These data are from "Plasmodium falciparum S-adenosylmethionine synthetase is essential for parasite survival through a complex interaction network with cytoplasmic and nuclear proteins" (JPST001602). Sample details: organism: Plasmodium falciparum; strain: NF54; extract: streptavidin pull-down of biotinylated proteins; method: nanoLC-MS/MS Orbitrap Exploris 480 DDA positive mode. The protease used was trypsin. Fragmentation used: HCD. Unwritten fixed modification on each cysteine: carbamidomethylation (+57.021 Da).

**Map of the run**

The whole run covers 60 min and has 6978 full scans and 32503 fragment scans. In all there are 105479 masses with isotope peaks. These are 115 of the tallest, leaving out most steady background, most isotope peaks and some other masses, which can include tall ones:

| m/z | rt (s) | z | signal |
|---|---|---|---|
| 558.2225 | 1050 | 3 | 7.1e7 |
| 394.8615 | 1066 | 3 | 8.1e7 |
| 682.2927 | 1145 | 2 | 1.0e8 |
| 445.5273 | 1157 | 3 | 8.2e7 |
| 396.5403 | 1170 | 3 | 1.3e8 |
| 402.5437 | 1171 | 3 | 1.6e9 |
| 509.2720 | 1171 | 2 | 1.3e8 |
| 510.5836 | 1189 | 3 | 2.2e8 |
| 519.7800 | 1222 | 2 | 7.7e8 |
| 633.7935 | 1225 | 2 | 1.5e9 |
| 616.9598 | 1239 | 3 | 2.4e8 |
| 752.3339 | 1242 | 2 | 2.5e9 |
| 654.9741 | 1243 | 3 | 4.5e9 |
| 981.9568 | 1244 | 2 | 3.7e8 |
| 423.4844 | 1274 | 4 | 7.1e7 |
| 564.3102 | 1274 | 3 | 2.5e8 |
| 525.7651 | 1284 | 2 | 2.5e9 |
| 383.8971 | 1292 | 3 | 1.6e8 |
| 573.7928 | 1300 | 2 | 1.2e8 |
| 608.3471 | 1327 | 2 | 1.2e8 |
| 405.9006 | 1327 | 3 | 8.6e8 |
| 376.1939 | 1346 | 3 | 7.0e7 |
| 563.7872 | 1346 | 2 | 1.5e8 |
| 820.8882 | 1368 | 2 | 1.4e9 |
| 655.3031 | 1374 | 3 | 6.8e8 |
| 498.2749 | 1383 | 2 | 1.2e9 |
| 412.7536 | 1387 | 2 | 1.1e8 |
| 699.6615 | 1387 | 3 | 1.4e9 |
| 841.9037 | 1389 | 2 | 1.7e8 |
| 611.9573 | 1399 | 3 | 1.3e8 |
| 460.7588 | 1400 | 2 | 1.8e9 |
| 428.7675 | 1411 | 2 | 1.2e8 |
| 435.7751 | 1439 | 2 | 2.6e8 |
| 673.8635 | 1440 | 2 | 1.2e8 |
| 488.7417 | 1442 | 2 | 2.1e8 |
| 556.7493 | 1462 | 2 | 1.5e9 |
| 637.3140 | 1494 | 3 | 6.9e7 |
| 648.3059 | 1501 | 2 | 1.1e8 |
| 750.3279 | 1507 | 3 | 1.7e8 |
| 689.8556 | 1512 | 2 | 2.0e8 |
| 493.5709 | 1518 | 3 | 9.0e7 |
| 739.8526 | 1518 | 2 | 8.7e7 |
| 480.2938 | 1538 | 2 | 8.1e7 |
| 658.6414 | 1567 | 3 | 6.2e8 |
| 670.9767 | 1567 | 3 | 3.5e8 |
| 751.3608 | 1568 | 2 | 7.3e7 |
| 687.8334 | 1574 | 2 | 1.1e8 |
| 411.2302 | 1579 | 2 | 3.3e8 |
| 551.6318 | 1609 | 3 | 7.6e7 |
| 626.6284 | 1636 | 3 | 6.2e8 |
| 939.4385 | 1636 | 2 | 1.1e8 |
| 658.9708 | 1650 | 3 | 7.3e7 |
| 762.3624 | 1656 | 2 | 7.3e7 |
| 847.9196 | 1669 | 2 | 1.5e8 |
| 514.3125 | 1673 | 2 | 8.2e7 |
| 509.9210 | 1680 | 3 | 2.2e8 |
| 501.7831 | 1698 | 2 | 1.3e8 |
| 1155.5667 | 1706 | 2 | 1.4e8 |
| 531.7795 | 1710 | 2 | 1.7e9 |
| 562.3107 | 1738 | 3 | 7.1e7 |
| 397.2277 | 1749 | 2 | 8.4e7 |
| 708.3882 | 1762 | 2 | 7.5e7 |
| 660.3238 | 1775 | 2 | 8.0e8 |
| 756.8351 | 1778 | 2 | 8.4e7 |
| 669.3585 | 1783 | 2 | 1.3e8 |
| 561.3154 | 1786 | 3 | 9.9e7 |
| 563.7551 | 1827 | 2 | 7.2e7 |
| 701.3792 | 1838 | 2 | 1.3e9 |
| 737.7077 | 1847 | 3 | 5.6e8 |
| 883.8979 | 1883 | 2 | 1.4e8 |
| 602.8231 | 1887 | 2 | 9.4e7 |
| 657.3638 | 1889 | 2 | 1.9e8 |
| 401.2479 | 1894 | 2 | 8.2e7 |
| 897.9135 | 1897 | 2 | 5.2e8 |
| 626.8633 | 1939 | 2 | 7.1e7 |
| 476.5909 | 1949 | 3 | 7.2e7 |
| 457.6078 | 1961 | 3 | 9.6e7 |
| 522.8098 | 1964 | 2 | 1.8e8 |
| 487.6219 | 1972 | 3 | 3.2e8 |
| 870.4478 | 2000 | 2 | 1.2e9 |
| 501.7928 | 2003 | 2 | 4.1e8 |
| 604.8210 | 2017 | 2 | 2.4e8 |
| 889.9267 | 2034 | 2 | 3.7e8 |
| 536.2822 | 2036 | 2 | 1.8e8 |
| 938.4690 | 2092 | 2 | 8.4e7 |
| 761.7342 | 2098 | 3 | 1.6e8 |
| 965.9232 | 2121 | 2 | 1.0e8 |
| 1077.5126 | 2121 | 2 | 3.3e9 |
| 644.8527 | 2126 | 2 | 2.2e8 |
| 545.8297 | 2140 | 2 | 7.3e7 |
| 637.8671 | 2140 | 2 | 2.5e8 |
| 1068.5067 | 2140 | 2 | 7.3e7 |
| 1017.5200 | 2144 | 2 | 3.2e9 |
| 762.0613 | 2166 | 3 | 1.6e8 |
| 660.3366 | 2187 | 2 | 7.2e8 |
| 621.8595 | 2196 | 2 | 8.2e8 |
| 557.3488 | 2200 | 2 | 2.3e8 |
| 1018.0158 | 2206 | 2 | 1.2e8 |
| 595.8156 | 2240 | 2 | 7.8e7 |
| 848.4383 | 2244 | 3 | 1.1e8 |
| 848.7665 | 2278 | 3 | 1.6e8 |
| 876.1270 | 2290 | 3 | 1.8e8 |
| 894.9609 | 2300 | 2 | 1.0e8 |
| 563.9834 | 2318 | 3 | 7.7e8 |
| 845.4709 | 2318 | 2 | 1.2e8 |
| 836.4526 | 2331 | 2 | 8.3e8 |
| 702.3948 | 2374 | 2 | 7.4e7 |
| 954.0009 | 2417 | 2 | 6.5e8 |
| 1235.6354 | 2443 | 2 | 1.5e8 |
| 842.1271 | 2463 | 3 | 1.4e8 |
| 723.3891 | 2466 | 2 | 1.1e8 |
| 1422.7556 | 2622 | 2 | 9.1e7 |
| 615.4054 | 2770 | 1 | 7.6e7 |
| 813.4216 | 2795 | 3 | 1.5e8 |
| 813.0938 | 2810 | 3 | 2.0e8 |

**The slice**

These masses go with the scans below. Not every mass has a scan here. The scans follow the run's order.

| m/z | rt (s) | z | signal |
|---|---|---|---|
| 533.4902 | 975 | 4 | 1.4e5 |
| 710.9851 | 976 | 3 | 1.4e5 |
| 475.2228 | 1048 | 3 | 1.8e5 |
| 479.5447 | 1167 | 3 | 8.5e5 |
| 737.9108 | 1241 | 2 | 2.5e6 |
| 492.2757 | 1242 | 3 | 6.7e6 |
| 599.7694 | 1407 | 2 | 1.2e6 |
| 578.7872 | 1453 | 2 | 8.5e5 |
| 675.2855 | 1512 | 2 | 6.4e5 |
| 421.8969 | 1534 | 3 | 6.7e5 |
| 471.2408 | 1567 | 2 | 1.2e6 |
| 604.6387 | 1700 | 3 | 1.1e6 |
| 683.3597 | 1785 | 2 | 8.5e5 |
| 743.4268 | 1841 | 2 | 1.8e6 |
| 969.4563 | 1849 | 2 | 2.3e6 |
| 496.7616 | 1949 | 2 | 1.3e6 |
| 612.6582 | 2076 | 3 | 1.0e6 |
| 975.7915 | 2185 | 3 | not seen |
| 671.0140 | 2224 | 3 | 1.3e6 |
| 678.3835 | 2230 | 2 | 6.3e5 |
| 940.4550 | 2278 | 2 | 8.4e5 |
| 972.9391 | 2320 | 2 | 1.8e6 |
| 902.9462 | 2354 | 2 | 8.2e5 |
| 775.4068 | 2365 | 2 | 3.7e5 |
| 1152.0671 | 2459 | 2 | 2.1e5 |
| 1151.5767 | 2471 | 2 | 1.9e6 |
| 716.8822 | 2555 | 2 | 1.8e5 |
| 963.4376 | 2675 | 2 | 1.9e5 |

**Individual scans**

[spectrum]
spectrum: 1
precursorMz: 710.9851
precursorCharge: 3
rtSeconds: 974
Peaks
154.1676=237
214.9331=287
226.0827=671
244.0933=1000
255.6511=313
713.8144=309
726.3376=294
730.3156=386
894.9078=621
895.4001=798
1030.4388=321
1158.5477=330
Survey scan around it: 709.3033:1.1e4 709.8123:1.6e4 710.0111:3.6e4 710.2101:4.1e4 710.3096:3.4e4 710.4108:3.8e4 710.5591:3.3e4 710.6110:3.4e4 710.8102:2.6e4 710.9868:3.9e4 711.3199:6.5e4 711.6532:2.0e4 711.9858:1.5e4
Fragment ions: 1030.44 [y9], 730.32 [y13²⁺], 244.09 [b2], 226.08 [b2-H2O]
Call: ENVTDIDADKGSNNHMNEK [0.90]

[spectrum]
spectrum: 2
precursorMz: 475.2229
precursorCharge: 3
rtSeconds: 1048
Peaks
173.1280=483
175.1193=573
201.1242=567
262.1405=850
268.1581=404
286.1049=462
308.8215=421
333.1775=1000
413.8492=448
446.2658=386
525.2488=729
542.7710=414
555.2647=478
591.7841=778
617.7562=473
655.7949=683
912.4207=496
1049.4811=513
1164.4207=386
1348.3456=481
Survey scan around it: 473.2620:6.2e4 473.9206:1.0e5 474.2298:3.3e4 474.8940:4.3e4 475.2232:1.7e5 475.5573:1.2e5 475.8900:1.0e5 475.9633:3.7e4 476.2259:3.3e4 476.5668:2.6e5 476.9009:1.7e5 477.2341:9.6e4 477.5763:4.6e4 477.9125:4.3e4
Fragment ions: 262.14 [y2], 333.18 [y3], 446.27 [y4], 912.42 [y8], 1049.48 [y9], 525.25 [y9²⁺], 655.79 [y11²⁺]
Call: LCTHSDTYIADK [0.99]

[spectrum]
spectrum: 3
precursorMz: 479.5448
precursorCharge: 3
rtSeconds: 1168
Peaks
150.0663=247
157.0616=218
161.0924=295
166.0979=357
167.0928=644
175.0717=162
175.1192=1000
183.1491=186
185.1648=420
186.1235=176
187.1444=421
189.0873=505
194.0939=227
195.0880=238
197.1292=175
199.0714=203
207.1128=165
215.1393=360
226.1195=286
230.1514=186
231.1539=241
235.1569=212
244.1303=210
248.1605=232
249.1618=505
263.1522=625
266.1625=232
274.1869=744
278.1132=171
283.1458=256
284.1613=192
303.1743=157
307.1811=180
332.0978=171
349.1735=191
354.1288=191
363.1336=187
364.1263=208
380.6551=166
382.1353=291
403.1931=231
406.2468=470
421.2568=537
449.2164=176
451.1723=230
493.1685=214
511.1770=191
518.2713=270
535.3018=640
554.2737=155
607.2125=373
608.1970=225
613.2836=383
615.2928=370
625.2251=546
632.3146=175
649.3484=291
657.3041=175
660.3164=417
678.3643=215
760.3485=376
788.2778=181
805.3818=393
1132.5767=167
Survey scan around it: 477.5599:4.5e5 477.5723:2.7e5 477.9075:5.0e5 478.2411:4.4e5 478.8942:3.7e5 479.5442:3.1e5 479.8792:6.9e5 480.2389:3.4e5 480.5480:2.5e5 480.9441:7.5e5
Fragment ions: 175.12 [y1], 274.19 [y2], 421.26 [y3], 535.30 [y4], 649.35 [y5], 382.14 [b3], 511.18 [b4], 625.23 [b5], 788.28 [b6], 518.27 [y4-NH3], 632.31 [y5-NH3], 364.13 [b3-H2O], 493.17 [b4-H2O], 607.21 [b5-H2O], 608.20 [b5-NH3]
Call: EDHENYNNFVR [0.99]

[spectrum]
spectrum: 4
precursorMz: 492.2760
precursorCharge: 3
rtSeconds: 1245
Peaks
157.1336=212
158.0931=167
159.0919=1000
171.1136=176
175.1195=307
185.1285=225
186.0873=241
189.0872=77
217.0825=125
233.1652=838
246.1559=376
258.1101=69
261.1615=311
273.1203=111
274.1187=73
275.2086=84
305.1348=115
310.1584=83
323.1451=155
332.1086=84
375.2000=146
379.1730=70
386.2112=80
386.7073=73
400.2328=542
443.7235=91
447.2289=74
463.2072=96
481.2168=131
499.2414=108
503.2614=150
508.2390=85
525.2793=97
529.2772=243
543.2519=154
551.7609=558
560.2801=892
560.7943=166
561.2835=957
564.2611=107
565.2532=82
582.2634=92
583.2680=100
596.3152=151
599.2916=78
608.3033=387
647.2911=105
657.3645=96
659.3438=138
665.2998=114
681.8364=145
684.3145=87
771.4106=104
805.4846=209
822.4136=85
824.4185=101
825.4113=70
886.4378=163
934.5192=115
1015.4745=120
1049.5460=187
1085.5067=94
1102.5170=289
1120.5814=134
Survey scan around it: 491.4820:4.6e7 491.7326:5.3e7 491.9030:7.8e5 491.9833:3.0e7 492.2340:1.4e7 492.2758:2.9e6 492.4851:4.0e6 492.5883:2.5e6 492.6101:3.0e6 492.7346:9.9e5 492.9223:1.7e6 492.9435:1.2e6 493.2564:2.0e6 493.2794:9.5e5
Fragment ions: 275.21 [y2], 805.48 [y7], 934.52 [y8], 1049.55 [y9], 525.28 [y9²⁺], 1120.58 [y10], 560.79 [y10²⁺], 596.32 [y11²⁺], 171.11 [b2]
Call: GILAADESTQTIKK [0.90]
Probably mixed in: NAHSATTWSGQYVGGAEAR, charge 4, m/z 491.48; its peaks: 175.12 [y1], 186.09 [b2], 246.16 [y2], 323.15 [b3], 375.20 [y3], 481.22 [b5], 503.26 [y5], 560.28 [y6], 582.26 [b6], 659.34 [y7], 822.41 [y8]

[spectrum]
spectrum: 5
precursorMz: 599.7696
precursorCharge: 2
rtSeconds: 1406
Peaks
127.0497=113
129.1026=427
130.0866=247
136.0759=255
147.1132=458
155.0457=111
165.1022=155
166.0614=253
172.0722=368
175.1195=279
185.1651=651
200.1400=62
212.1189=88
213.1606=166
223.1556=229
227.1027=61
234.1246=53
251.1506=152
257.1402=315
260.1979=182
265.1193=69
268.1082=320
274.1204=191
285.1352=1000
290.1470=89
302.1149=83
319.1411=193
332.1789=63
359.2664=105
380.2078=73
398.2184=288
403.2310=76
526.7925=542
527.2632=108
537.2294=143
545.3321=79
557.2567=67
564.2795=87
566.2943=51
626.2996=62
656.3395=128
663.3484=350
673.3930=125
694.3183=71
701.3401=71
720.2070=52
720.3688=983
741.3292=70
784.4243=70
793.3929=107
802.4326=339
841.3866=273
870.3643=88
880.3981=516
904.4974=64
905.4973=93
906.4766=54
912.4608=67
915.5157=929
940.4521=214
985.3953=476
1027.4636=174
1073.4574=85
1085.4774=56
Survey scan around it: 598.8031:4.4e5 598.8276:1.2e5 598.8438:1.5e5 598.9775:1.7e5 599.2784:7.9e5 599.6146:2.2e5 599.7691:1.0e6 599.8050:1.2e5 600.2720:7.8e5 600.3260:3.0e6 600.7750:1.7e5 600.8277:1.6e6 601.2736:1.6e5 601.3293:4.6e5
Fragment ions: 175.12 [y1], 290.15 [y2], 403.23 [y3], 566.29 [y4], 663.35 [y5], 332.18 [y5²⁺], 720.37 [y6], 880.40 [y7], 1027.46 [y8], 172.07 [b2], 319.14 [b3], 155.05 [b2-NH3], 302.11 [b3-NH3], 136.08 [imm(Y)]
Call: GNFCGPYIDR [0.99]
Probably mixed in: FHLEQGEVIK, charge 2, m/z 600.33; its peaks: 147.11 [y1], 260.20 [y2], 285.14 [b2], 359.27 [y3], 398.22 [b3], 527.26 [b4], 545.33 [y5], 673.39 [y6], 802.43 [y7], 841.39 [b7], 915.52 [y8], 940.45 [b8]

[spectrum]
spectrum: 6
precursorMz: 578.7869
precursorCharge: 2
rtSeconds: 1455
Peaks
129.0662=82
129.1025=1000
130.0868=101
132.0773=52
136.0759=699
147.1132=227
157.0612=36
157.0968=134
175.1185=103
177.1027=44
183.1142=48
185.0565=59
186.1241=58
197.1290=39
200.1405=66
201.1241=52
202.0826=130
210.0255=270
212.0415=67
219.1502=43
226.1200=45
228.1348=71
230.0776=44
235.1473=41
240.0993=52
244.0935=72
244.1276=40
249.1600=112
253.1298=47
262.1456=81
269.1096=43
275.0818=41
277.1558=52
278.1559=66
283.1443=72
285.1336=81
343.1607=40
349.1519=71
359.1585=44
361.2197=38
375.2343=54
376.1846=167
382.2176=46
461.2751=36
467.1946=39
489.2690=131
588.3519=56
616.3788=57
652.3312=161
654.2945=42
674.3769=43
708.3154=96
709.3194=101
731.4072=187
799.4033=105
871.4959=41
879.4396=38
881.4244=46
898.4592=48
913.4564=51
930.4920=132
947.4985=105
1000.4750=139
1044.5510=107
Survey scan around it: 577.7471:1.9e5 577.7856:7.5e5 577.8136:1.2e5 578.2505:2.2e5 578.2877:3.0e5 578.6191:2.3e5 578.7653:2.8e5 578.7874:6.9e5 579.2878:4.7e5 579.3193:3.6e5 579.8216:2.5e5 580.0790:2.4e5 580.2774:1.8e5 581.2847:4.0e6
Fragment ions: 147.11 [y1], 376.18 [y3], 489.27 [y4], 652.33 [y5], 799.40 [y6], 913.46 [y7], 1000.48 [y8], 157.10 [b2], 244.13 [b3], 130.09 [y1-NH3], 359.16 [y3-NH3], 226.12 [b3-H2O], 129.10 [a2], 200.14 [internal IN-CO], 202.08 [internal SN], 228.13 [internal IN], 230.08 [internal ND], 249.16 [internal YI-CO], 277.16 [internal YI], 343.16 [internal IND], 349.15 [internal SNF], 136.08 [imm(Y)]
Call: GVSNFYINDK [0.99]

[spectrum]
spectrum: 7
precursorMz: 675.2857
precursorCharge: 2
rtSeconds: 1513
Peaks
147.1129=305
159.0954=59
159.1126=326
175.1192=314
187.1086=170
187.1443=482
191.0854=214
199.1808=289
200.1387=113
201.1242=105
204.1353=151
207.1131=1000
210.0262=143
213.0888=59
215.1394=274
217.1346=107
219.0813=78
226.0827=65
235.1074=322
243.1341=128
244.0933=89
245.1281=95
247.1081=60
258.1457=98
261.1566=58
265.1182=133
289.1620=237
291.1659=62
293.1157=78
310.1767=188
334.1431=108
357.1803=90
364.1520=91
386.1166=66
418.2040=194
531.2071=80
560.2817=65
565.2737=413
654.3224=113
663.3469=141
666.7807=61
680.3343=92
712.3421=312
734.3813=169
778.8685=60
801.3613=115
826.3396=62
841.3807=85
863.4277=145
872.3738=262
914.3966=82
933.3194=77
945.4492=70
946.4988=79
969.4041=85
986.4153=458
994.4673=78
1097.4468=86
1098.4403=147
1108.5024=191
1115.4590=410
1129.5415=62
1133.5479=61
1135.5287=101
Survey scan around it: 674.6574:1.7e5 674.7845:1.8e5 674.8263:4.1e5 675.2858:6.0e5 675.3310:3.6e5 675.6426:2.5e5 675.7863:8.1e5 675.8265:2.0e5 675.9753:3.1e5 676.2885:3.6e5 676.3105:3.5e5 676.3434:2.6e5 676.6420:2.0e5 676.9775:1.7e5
Fragment ions: 175.12 [y1], 289.16 [y2], 418.20 [y3], 565.27 [y4], 712.34 [y5], 872.37 [y6], 986.42 [y7], 1115.46 [y8], 235.11 [b2], 364.15 [b3], 1097.45 [y8-H2O], 1098.44 [y8-NH3], 207.11 [a2], 226.08 [internal EN-H2O], 244.09 [internal EN], 265.12 [internal YE-CO], 293.12 [internal YE]
Call: AYENCFFENR [0.99]
Probably mixed in: IENMEAPIYDR, charge 2, m/z 675.82; its peaks: 243.13 [b2], 357.18 [b3], 663.35 [y5], 734.38 [y6], 863.43 [y7], 994.47 [y8]

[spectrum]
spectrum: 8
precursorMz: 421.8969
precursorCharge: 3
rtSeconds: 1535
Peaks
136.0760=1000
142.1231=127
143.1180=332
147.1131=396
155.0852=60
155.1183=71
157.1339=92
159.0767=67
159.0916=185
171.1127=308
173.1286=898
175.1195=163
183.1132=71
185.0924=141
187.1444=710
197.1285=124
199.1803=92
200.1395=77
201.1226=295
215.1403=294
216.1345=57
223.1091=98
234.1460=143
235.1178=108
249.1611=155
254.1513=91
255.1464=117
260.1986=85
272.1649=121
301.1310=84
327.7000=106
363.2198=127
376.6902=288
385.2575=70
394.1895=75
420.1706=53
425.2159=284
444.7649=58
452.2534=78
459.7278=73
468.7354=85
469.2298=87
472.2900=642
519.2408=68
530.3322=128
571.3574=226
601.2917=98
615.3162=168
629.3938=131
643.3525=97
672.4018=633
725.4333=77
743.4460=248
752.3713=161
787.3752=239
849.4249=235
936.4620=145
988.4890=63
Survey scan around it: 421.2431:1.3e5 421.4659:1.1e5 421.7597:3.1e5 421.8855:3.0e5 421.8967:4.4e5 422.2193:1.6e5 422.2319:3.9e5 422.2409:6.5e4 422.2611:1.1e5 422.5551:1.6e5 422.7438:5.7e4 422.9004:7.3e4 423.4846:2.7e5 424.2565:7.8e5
Fragment ions: 147.11 [y1], 234.15 [y2], 452.25 [y4], 615.32 [y5], 752.37 [y6], 376.69 [y6²⁺], 849.42 [y7], 425.22 [y7²⁺], 936.46 [y8], 468.74 [y8²⁺], 215.14 [b2], 216.13 [y2-H2O], 459.73 [y8-H2O²⁺], 197.13 [b2-H2O], 187.14 [a2], 519.24 [internal HYAF], 136.08 [imm(Y)]
Call: ITLSPHYAFSK [0.99]

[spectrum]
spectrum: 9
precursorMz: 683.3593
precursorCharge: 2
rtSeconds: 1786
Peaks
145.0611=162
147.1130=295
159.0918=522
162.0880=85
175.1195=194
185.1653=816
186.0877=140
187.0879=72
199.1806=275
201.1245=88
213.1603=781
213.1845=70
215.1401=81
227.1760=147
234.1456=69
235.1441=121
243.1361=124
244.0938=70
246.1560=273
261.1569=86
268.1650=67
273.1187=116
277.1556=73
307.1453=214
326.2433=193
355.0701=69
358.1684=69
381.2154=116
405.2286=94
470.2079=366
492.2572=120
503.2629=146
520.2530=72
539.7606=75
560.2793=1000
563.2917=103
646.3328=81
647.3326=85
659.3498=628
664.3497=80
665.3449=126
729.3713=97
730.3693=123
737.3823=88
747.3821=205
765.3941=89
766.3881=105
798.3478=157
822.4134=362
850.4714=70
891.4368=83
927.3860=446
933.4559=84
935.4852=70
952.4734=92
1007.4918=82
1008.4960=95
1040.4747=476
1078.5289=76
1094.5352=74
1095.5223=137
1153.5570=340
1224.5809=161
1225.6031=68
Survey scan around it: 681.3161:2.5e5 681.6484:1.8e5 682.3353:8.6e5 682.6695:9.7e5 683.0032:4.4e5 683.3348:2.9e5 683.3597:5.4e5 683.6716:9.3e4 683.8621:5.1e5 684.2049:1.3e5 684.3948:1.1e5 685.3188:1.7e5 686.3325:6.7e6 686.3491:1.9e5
Fragment ions: 147.11 [y1], 307.15 [y2], 470.21 [y3], 798.35 [y6], 927.39 [y7], 1040.47 [y8], 1153.56 [y9], 213.16 [b2], 326.24 [b3], 185.17 [a2]
Call: VLILEDNVYCK [0.99]

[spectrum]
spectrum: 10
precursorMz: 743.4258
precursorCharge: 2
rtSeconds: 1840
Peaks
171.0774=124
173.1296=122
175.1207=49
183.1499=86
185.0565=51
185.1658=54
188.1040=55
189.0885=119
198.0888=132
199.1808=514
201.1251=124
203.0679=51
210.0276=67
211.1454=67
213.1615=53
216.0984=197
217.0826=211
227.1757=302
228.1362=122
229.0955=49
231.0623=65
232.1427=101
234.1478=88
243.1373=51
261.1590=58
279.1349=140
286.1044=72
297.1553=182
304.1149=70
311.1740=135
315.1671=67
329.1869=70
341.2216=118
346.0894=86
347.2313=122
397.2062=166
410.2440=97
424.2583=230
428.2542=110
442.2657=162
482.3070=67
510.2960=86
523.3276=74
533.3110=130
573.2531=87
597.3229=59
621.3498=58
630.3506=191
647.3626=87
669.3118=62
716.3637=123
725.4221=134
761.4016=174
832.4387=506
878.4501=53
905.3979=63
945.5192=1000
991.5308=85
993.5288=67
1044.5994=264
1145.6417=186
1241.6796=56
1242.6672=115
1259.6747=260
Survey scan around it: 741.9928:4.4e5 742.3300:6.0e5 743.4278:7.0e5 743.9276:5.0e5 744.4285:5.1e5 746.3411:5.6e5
Fragment ions: 533.31 [y4], 647.36 [y5], 761.40 [y6], 832.44 [y7], 945.52 [y8], 1044.60 [y9], 1145.64 [y10], 1259.67 [y11], 630.35 [y11²⁺], 227.18 [b2], 341.22 [b3], 442.27 [b4], 1241.68 [y11-H2O], 1242.67 [y11-NH3], 621.35 [y11-H2O²⁺], 424.26 [b4-H2O], 523.33 [b5-H2O], 199.18 [a2], 173.13 [internal TV-CO], 185.17 [internal VI-CO], 188.10 [internal NT-CO], 198.09 [internal NT-H2O], 201.13 [internal TV], 213.16 [internal VI], 216.10 [internal NT], 228.14 [internal IN], 229.10 [internal NN], 297.16 [internal NTV-H2O], 315.17 [internal NTV], 428.25 [internal INTV]
Call: IINTVIANNCIIK [0.99]

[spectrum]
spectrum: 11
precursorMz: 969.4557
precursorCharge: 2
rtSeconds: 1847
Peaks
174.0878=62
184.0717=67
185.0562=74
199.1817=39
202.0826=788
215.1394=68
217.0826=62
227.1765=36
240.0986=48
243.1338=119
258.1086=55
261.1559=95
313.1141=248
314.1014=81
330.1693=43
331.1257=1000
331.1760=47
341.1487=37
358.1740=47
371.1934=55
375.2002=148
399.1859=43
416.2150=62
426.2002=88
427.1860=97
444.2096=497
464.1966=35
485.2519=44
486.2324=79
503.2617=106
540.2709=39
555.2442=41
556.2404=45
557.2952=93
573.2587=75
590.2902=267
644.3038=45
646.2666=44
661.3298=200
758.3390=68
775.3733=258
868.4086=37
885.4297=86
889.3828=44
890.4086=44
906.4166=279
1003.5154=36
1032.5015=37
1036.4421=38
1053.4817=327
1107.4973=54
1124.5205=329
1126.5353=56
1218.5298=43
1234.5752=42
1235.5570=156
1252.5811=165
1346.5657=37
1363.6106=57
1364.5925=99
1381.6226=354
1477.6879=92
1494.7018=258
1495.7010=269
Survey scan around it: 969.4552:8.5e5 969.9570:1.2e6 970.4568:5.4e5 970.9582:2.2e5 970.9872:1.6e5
Fragment ions: 261.16 [y2], 375.20 [y3], 503.26 [y4], 590.29 [y5], 661.33 [y6], 775.37 [y7], 906.42 [y8], 1053.48 [y9], 1124.52 [y10], 1252.58 [y11], 1381.62 [y12], 1494.70 [y13], 202.08 [b2], 331.13 [b3], 444.21 [b4], 557.30 [b5], 885.43 [b8], 1032.50 [b9], 358.17 [y3-NH3], 485.25 [y4-H2O], 486.23 [y4-NH3], 573.26 [y5-NH3], 644.30 [y6-NH3], 758.34 [y7-NH3], 889.38 [y8-NH3], 1107.50 [y10-NH3], 1234.58 [y11-H2O], 1235.56 [y11-NH3], 1363.61 [y12-H2O], 1364.59 [y12-NH3], 1477.69 [y13-NH3], 184.07 [b2-H2O], 185.06 [b2-NH3], 313.11 [b3-H2O], 314.10 [b3-NH3], 426.20 [b4-H2O], 427.19 [b4-NH3], 540.27 [b5-NH3], 868.41 [b8-NH3], 174.09 [a2], 416.22 [a4], 199.18 [internal II-CO], 215.14 [internal EI-CO], 217.08 [internal SE], 227.18 [internal II], 240.10 [internal EQ-H2O], 243.13 [internal EI], 258.11 [internal EQ], 330.17 [internal SEI], 371.19 [internal IEQ], 464.20 [internal AFMN], 1495.70 [y13+i]
Call: NSEIIEQAFMNASQNNK [0.99]

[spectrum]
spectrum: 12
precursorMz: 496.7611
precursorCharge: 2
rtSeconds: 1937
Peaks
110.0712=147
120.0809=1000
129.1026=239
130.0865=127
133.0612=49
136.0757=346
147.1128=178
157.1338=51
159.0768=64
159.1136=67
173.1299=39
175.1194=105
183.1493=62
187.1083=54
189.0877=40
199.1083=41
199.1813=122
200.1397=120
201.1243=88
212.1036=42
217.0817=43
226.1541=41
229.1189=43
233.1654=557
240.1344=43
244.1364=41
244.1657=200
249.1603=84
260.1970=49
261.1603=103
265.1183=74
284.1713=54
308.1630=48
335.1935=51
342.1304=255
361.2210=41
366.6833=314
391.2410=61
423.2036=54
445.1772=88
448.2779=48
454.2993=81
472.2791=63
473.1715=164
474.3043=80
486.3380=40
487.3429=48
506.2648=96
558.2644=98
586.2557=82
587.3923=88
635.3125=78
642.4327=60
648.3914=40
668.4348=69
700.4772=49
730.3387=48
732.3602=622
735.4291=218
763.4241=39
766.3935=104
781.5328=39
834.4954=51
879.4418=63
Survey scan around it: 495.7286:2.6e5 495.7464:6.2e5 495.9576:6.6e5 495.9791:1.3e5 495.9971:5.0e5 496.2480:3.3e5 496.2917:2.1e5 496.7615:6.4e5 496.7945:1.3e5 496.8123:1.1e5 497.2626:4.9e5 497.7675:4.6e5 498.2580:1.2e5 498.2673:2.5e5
Fragment ions: 147.11 [y1], 260.20 [y2], 391.24 [y3], 506.26 [y4], 635.31 [y5], 732.36 [y6], 366.68 [y6²⁺], 261.16 [b2], 129.10 [y1-H2O], 130.09 [y1-NH3], 233.17 [a2], 342.13 [internal PED], 473.17 [internal PEDM], 586.26 [internal PEDML], 120.08 [imm(F)]
Call: IFPEDMLK [0.99]

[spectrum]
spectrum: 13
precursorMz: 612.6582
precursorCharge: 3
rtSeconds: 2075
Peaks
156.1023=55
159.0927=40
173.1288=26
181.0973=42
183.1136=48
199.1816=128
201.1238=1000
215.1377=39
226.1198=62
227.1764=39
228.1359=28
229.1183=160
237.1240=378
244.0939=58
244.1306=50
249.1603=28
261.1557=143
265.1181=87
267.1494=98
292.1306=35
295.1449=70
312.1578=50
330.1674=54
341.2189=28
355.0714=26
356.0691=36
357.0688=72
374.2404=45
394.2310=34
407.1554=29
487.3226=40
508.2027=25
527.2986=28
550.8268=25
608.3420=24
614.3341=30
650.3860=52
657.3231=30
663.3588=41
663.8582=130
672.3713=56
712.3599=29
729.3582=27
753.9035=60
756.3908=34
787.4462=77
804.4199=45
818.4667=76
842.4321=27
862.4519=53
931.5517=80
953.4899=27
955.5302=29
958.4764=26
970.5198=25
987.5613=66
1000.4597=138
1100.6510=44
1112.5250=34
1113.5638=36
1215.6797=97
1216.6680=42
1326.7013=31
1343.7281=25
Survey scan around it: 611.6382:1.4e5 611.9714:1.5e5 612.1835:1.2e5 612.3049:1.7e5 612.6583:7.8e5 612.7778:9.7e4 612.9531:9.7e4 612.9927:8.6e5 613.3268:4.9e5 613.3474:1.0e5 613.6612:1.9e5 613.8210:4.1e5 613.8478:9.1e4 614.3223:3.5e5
Fragment ions: 261.16 [y2], 374.24 [y3], 487.32 [y4], 650.39 [y5], 787.45 [y6], 394.23 [y6²⁺], 987.56 [y8], 1100.65 [y9], 550.83 [y9²⁺], 1215.68 [y10], 608.34 [y10²⁺], 1343.73 [y11], 672.37 [y11²⁺], 753.90 [y12²⁺], 804.42 [y13²⁺], 229.12 [b2], 330.17 [b3], 244.13 [y2-NH3], 970.52 [y8-NH3], 1326.70 [y11-NH3], 663.36 [y11-H2O²⁺], 663.86 [y11-NH3²⁺], 312.16 [b3-H2O], 201.12 [a2], 199.18 [internal LI-CO], 215.14 [internal IT], 227.18 [internal LI], 228.14 [internal IN], 237.12 [internal TY-CO], 244.09 [internal QD], 265.12 [internal TY], 292.13 [internal YQ], 341.22 [internal LIN], 407.16 [internal YQD], 508.20 [internal TYQD], 527.30 [internal IHYL]
Call: DITYQDLSIHYLINK [0.99]

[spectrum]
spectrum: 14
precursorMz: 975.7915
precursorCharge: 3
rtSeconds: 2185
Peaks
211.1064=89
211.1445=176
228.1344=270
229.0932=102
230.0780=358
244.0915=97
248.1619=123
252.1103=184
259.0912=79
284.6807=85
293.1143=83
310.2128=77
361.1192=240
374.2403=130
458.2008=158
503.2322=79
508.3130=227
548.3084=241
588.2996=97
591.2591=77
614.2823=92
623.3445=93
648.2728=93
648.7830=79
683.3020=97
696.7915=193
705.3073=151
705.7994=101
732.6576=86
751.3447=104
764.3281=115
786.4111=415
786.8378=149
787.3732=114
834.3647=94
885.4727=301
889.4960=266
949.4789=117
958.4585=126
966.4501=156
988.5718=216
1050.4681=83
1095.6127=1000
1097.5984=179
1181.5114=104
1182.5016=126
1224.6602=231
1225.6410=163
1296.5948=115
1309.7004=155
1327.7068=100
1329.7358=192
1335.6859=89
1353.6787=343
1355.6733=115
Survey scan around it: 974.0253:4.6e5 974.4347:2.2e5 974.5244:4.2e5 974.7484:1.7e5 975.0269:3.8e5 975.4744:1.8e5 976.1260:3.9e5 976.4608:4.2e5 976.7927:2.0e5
Fragment ions: 248.16 [y2], 508.31 [y4], 623.34 [y5], 786.41 [y6], 885.47 [y7], 1095.61 [y9], 548.31 [y9²⁺], 1224.66 [y10], 1353.68 [y11], 228.13 [b2], 614.28 [b5], 751.34 [b6], 1181.51 [b10], 591.26 [b10²⁺], 648.27 [b11²⁺], 705.31 [b12²⁺], 786.84 [b13²⁺], 1335.69 [y11-H2O], 211.11 [b2-NH3], 1050.47 [b9-NH3], 696.79 [b12-NH3²⁺], 211.14 [internal PL], 229.09 [internal NN], 244.09 [internal NE], 252.11 [internal HN], 259.09 [internal EE], 293.11 [internal YE], 310.21 [internal PLV], 588.30 [internal PLVYD]
Call: INEEQHNTTNNNYEEPLVYDFLTK [0.99]

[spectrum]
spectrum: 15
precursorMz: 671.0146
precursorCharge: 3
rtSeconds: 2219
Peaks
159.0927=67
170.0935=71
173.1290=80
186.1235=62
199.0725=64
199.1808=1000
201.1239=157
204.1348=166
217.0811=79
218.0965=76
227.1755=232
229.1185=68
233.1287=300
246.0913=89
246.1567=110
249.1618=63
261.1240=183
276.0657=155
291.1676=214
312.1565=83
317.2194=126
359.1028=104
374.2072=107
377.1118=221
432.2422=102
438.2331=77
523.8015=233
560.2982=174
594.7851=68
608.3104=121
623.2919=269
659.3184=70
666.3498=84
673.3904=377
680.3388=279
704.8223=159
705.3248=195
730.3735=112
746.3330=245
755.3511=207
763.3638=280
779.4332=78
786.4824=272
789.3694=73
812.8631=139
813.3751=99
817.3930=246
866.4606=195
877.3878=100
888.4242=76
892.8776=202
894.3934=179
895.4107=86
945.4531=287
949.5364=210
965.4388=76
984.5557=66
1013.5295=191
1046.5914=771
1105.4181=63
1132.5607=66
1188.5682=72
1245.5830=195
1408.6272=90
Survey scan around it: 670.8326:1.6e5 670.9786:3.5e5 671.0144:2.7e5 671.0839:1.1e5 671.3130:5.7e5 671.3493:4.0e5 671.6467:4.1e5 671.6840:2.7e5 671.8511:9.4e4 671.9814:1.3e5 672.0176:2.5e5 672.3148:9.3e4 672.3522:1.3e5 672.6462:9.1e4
Fragment ions: 317.22 [y3], 432.24 [y4], 560.30 [y5], 673.39 [y6], 786.48 [y7], 949.54 [y8], 1046.59 [y9], 523.80 [y9²⁺], 763.36 [b6], 894.39 [b7], 965.44 [b8], 746.33 [b6-NH3], 877.39 [b7-NH3], 374.21 [internal PYI], 730.37 [internal PYILQD]
Call: DKEYLNMAPYILQDGLK [0.98]
Probably mixed in: IICDTYGGWGAHGGGAFSGK, charge 3, m/z 670.98; its peaks: 204.13 [y2], 227.18 [b2], 291.17 [y3], 438.23 [y4], 680.34 [y8], 817.39 [y9], 945.45 [y11], 1245.58 [y14]

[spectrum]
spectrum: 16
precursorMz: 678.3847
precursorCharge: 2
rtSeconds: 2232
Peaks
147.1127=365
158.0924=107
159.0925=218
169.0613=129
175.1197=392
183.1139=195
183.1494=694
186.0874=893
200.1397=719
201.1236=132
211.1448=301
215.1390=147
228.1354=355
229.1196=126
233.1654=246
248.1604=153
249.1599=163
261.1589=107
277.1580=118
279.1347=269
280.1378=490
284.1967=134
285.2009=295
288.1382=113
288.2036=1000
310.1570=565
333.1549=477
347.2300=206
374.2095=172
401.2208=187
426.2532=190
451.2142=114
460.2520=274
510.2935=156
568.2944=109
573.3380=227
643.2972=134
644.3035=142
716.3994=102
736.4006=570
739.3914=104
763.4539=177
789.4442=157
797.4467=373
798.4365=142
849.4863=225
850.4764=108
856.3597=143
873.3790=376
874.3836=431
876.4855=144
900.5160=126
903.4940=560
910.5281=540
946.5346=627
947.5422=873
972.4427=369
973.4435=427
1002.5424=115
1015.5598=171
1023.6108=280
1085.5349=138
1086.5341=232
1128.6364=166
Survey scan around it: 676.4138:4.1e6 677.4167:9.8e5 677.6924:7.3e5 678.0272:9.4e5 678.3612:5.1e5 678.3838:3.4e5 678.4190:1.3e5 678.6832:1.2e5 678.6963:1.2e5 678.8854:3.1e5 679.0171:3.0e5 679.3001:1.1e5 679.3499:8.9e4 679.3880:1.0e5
Fragment ions: 147.11 [y1], 248.16 [y2], 347.23 [y3], 510.29 [y4], 797.45 [y7], 910.53 [y8], 1023.61 [y9], 186.09 [b2], 333.15 [b3], 169.06 [b2-NH3], 158.09 [a2]
Call: ANFILSSLYVTK [0.99]
Probably mixed in: IYNHDTEVLPIYLGDLR, charge 3, m/z 677.69; its peaks: 175.12 [y1], 288.20 [y2], 460.25 [y4], 573.34 [y5], 736.40 [y6], 849.49 [y7], 873.38 [b7], 946.53 [y8], 972.44 [b8], 1085.53 [b9]

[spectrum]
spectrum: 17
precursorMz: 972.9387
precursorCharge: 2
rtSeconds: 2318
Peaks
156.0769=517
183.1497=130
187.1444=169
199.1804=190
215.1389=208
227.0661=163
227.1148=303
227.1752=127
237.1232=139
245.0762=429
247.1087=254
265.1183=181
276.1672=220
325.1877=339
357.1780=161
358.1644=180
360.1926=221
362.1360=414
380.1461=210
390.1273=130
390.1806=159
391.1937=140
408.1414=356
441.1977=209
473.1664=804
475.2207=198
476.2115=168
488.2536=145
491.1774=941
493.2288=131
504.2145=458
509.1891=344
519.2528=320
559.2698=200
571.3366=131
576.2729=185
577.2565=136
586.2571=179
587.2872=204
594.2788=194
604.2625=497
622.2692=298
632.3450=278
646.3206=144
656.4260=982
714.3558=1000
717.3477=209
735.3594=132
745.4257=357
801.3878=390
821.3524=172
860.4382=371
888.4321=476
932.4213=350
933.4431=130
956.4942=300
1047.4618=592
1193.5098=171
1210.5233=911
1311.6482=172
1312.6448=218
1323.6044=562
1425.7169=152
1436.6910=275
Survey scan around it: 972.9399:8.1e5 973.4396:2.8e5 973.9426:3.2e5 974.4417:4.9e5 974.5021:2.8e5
Fragment ions: 156.08 [y1], 227.11 [y2], 390.18 [y3], 504.21 [y4], 714.36 [y6], 801.39 [y7], 932.42 [y8], 1047.46 [y9], 1210.52 [y10], 1323.60 [y11], 1436.69 [y12], 245.08 [b2], 408.14 [b3], 509.19 [b4], 622.27 [b5], 735.36 [b6], 1193.51 [y10-NH3], 227.07 [b2-H2O], 390.13 [b3-H2O], 491.18 [b4-H2O], 604.26 [b5-H2O], 717.35 [b6-H2O], 380.15 [a3], 594.28 [a5], 187.14 [internal TL-CO], 199.18 [internal LL-CO], 215.14 [internal TL], 227.18 [internal LL], 237.12 [internal YT-CO], 247.11 [internal YT-H2O], 265.12 [internal YT], 325.19 [internal PIN], 488.25 [internal PINY], 493.23 [internal DYTL]
Call: EDYTLLYDMSPINYAH [0.99]

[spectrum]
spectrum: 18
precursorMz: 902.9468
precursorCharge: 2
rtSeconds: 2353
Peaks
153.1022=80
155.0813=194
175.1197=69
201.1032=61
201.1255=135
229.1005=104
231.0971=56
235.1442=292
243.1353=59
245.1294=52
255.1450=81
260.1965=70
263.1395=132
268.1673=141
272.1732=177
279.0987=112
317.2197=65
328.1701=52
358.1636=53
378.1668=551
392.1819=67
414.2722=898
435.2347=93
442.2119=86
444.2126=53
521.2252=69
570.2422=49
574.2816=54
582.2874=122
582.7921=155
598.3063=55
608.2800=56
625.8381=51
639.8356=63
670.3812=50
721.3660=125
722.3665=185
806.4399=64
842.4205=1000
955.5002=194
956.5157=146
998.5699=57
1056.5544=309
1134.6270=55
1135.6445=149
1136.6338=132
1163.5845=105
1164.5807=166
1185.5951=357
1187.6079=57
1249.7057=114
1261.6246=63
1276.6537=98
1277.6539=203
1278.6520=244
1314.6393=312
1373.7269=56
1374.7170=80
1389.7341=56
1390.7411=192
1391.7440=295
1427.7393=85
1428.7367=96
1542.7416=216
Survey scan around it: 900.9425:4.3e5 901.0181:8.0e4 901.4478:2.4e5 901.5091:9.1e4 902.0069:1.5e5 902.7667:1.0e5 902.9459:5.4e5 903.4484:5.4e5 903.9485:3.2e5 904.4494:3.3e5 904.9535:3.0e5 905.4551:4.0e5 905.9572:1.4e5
Fragment ions: 175.12 [y1], 272.17 [y2], 435.23 [y3], 598.31 [y4], 842.42 [y6], 955.50 [y7], 1056.55 [y8], 1185.60 [y9], 1314.64 [y10], 1427.74 [y11], 1542.74 [y12], 263.14 [b2], 378.17 [b3], 255.15 [y2-NH3], 245.13 [b2-H2O], 235.14 [a2], 231.10 [internal ET], 243.14 [internal LE], 279.10 [internal YD], 358.16 [internal DLE], 392.18 [internal YDL], 521.23 [internal YDLE], 1428.74 [y11+i]
Call: VYDLEETLPFYYPR [0.99]

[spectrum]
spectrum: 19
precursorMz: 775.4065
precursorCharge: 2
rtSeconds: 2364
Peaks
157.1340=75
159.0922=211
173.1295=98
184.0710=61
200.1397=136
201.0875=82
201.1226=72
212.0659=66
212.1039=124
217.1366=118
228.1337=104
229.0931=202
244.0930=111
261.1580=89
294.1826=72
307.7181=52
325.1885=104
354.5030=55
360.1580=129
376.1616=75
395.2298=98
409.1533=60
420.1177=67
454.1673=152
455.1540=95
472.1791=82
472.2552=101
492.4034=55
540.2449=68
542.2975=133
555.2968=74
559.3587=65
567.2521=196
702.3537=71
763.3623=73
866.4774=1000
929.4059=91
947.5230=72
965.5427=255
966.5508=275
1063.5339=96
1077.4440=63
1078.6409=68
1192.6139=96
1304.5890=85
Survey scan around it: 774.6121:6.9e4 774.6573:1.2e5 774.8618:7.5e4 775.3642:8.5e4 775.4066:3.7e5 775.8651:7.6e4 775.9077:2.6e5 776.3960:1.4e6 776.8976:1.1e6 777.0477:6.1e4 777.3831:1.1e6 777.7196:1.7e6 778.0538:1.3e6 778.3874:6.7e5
Fragment ions: 294.18 [y2], 395.23 [y3], 542.30 [y4], 866.48 [y7], 965.54 [y8], 244.09 [b2], 472.18 [b4], 454.17 [b4-H2O], 455.15 [b4-NH3], 567.25 [b5-H2O], 200.14 [internal NL-CO], 212.10 [internal PN], 228.13 [internal NL], 229.09 [internal NN], 261.16 [internal LF], 325.19 [internal PNL], 472.26 [internal PNLF], 966.55 [y8+i]
Call: ENNNLVPNLFTFK [0.99]

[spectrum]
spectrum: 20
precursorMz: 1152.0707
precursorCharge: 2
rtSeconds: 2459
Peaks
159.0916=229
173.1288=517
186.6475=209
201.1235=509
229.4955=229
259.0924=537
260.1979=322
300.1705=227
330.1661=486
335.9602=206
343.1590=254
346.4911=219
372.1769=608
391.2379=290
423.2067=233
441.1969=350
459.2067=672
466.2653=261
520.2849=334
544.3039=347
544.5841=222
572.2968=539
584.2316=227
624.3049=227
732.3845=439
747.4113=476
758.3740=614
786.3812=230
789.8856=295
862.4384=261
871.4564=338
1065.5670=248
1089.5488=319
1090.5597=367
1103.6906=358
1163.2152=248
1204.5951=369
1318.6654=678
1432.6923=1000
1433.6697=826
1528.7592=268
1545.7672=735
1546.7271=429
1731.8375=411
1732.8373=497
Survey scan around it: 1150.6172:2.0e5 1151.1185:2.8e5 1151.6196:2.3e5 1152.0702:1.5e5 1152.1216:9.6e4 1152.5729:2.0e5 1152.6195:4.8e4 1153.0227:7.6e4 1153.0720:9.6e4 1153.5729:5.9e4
Fragment ions: 260.20 [y2], 391.24 [y3], 520.28 [y4], 747.41 [y6], 862.44 [y7], 1089.55 [y9], 1204.60 [y10], 1432.69 [y12], 1545.77 [y13], 1731.84 [y14], 201.12 [b2], 330.17 [b3], 459.21 [b4], 572.30 [b5], 758.37 [b6], 871.46 [b7], 1528.76 [y13-NH3], 441.20 [b4-H2O], 173.13 [a2], 259.09 [internal EE], 300.17 [internal LW], 372.18 [internal LEE], 159.09 [imm(W)], 1090.56 [y9+i], 1732.84 [y14+i]
Call: SLEELWLNNN[Deamidated]NIDNLEMIK [0.55]; else SLEELWLNNNN[Deamidated]IDNLEMIK [0.35]

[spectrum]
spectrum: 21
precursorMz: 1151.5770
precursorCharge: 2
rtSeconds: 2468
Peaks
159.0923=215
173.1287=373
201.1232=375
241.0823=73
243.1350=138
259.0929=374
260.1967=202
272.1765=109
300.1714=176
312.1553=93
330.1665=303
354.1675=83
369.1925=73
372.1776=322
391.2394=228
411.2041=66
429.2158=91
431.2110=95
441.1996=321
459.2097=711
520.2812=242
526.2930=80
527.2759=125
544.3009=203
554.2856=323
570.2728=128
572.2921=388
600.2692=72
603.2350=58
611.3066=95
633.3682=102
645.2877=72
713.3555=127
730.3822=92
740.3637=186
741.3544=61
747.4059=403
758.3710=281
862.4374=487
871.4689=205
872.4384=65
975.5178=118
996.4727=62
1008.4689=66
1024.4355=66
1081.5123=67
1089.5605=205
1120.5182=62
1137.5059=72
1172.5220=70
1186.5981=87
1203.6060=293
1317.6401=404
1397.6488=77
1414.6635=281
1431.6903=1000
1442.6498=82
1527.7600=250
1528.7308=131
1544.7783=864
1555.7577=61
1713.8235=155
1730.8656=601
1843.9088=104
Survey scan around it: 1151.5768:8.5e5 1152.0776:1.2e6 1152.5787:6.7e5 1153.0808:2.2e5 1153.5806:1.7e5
Fragment ions: 260.20 [y2], 391.24 [y3], 520.28 [y4], 633.37 [y5], 747.41 [y6], 862.44 [y7], 975.52 [y8], 1089.56 [y9], 1203.61 [y10], 1317.64 [y11], 1431.69 [y12], 1544.78 [y13], 1730.87 [y14], 201.12 [b2], 330.17 [b3], 459.21 [b4], 572.29 [b5], 758.37 [b6], 871.47 [b7], 1555.76 [b13], 730.38 [y6-NH3], 1186.60 [y10-NH3], 1414.66 [y12-NH3], 1527.76 [y13-NH3], 1713.82 [y14-NH3], 312.16 [b3-H2O], 441.20 [b4-H2O], 554.29 [b5-H2O], 740.36 [b6-H2O], 173.13 [a2], 431.21 [a4], 544.30 [a5], 241.08 [internal EE-H2O], 243.14 [internal LE], 259.09 [internal EE], 272.18 [internal LW-CO], 300.17 [internal LW], 354.17 [internal LEE-H2O], 372.18 [internal LEE], 411.20 [internal ELW-H2O], 429.22 [internal ELW], 159.09 [imm(W)]
Call: SLEELWLNNNNIDNLEMIK [0.99]

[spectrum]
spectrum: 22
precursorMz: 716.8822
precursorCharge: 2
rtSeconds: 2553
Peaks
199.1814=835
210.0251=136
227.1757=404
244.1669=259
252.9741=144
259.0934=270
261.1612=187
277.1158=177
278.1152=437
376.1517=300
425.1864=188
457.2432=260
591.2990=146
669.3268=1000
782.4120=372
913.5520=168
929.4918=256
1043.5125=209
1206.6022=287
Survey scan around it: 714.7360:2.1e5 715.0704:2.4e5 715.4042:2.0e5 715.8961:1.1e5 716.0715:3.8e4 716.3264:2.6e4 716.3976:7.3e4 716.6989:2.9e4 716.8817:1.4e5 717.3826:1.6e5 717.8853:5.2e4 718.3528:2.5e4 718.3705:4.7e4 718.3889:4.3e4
Fragment ions: 457.24 [y3], 669.33 [y5], 782.41 [y6], 929.49 [y7], 1043.51 [y8], 1206.60 [y9], 227.18 [b2], 199.18 [a2], 261.16 [internal FL], 278.12 [internal YN], 376.15 [internal PDY], 425.19 [internal YNF]
Call: LLYNFLPDYFK [0.99]

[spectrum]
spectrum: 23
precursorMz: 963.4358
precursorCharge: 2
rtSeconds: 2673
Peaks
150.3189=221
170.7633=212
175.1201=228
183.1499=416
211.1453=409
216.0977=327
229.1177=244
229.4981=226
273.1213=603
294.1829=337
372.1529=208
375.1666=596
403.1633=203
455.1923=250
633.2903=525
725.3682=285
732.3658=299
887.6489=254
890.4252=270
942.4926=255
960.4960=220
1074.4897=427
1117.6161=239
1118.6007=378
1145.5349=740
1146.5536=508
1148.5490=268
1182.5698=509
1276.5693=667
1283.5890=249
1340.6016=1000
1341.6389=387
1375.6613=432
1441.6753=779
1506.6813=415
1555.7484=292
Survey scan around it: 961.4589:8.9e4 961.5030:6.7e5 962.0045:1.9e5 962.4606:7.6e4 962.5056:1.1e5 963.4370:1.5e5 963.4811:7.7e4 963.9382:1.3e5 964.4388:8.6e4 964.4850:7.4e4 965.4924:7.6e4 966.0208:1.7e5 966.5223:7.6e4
Fragment ions: 294.18 [y2], 725.37 [y6], 1074.49 [y9], 1145.53 [y10], 1276.57 [y11], 1375.66 [y12], 1506.68 [y13], 216.10 [b2], 273.12 [b3], 403.16 [b4-NH3]
Call: TNGFMVMADSFSMNVFK [0.99]

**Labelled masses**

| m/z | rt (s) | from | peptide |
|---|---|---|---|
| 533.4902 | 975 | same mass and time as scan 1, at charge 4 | ENVTDIDADKGSNNHMNEK |
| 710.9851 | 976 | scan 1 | ENVTDIDADKGSNNHMNEK |
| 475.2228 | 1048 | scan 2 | LCTHSDTYIADK |
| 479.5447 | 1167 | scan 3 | EDHENYNNFVR |
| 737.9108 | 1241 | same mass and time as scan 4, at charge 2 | GILAADESTQTIKK |
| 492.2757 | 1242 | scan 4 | GILAADESTQTIKK |
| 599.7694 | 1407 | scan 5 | GNFCGPYIDR |
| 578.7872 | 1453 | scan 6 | GVSNFYINDK |
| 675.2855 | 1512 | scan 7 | AYENCFFENR |
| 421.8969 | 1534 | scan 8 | ITLSPHYAFSK |
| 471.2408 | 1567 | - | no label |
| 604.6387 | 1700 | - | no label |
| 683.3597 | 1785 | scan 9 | VLILEDNVYCK |
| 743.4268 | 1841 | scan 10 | IINTVIANNCIIK |
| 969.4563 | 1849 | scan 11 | NSEIIEQAFMNASQNNK |
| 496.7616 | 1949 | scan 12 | IFPEDMLK |
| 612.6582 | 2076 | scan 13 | DITYQDLSIHYLINK |
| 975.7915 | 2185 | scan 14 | INEEQHNTTNNNYEEPLVYDFLTK |
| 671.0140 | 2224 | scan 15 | DKEYLNMAPYILQDGLK |
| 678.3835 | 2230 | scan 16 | ANFILSSLYVTK |
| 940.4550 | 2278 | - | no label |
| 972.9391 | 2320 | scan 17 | EDYTLLYDMSPINYAH |
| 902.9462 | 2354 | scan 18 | VYDLEETLPFYYPR |
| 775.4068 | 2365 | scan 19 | ENNNLVPNLFTFK |
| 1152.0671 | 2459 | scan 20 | SLEELWLNNN[Deamidated]NIDNLEMIK (site uncertain) |
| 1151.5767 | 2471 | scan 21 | SLEELWLNNNNIDNLEMIK |
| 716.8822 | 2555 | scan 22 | LLYNFLPDYFK |
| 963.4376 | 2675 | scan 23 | TNGFMVMADSFSMNVFK |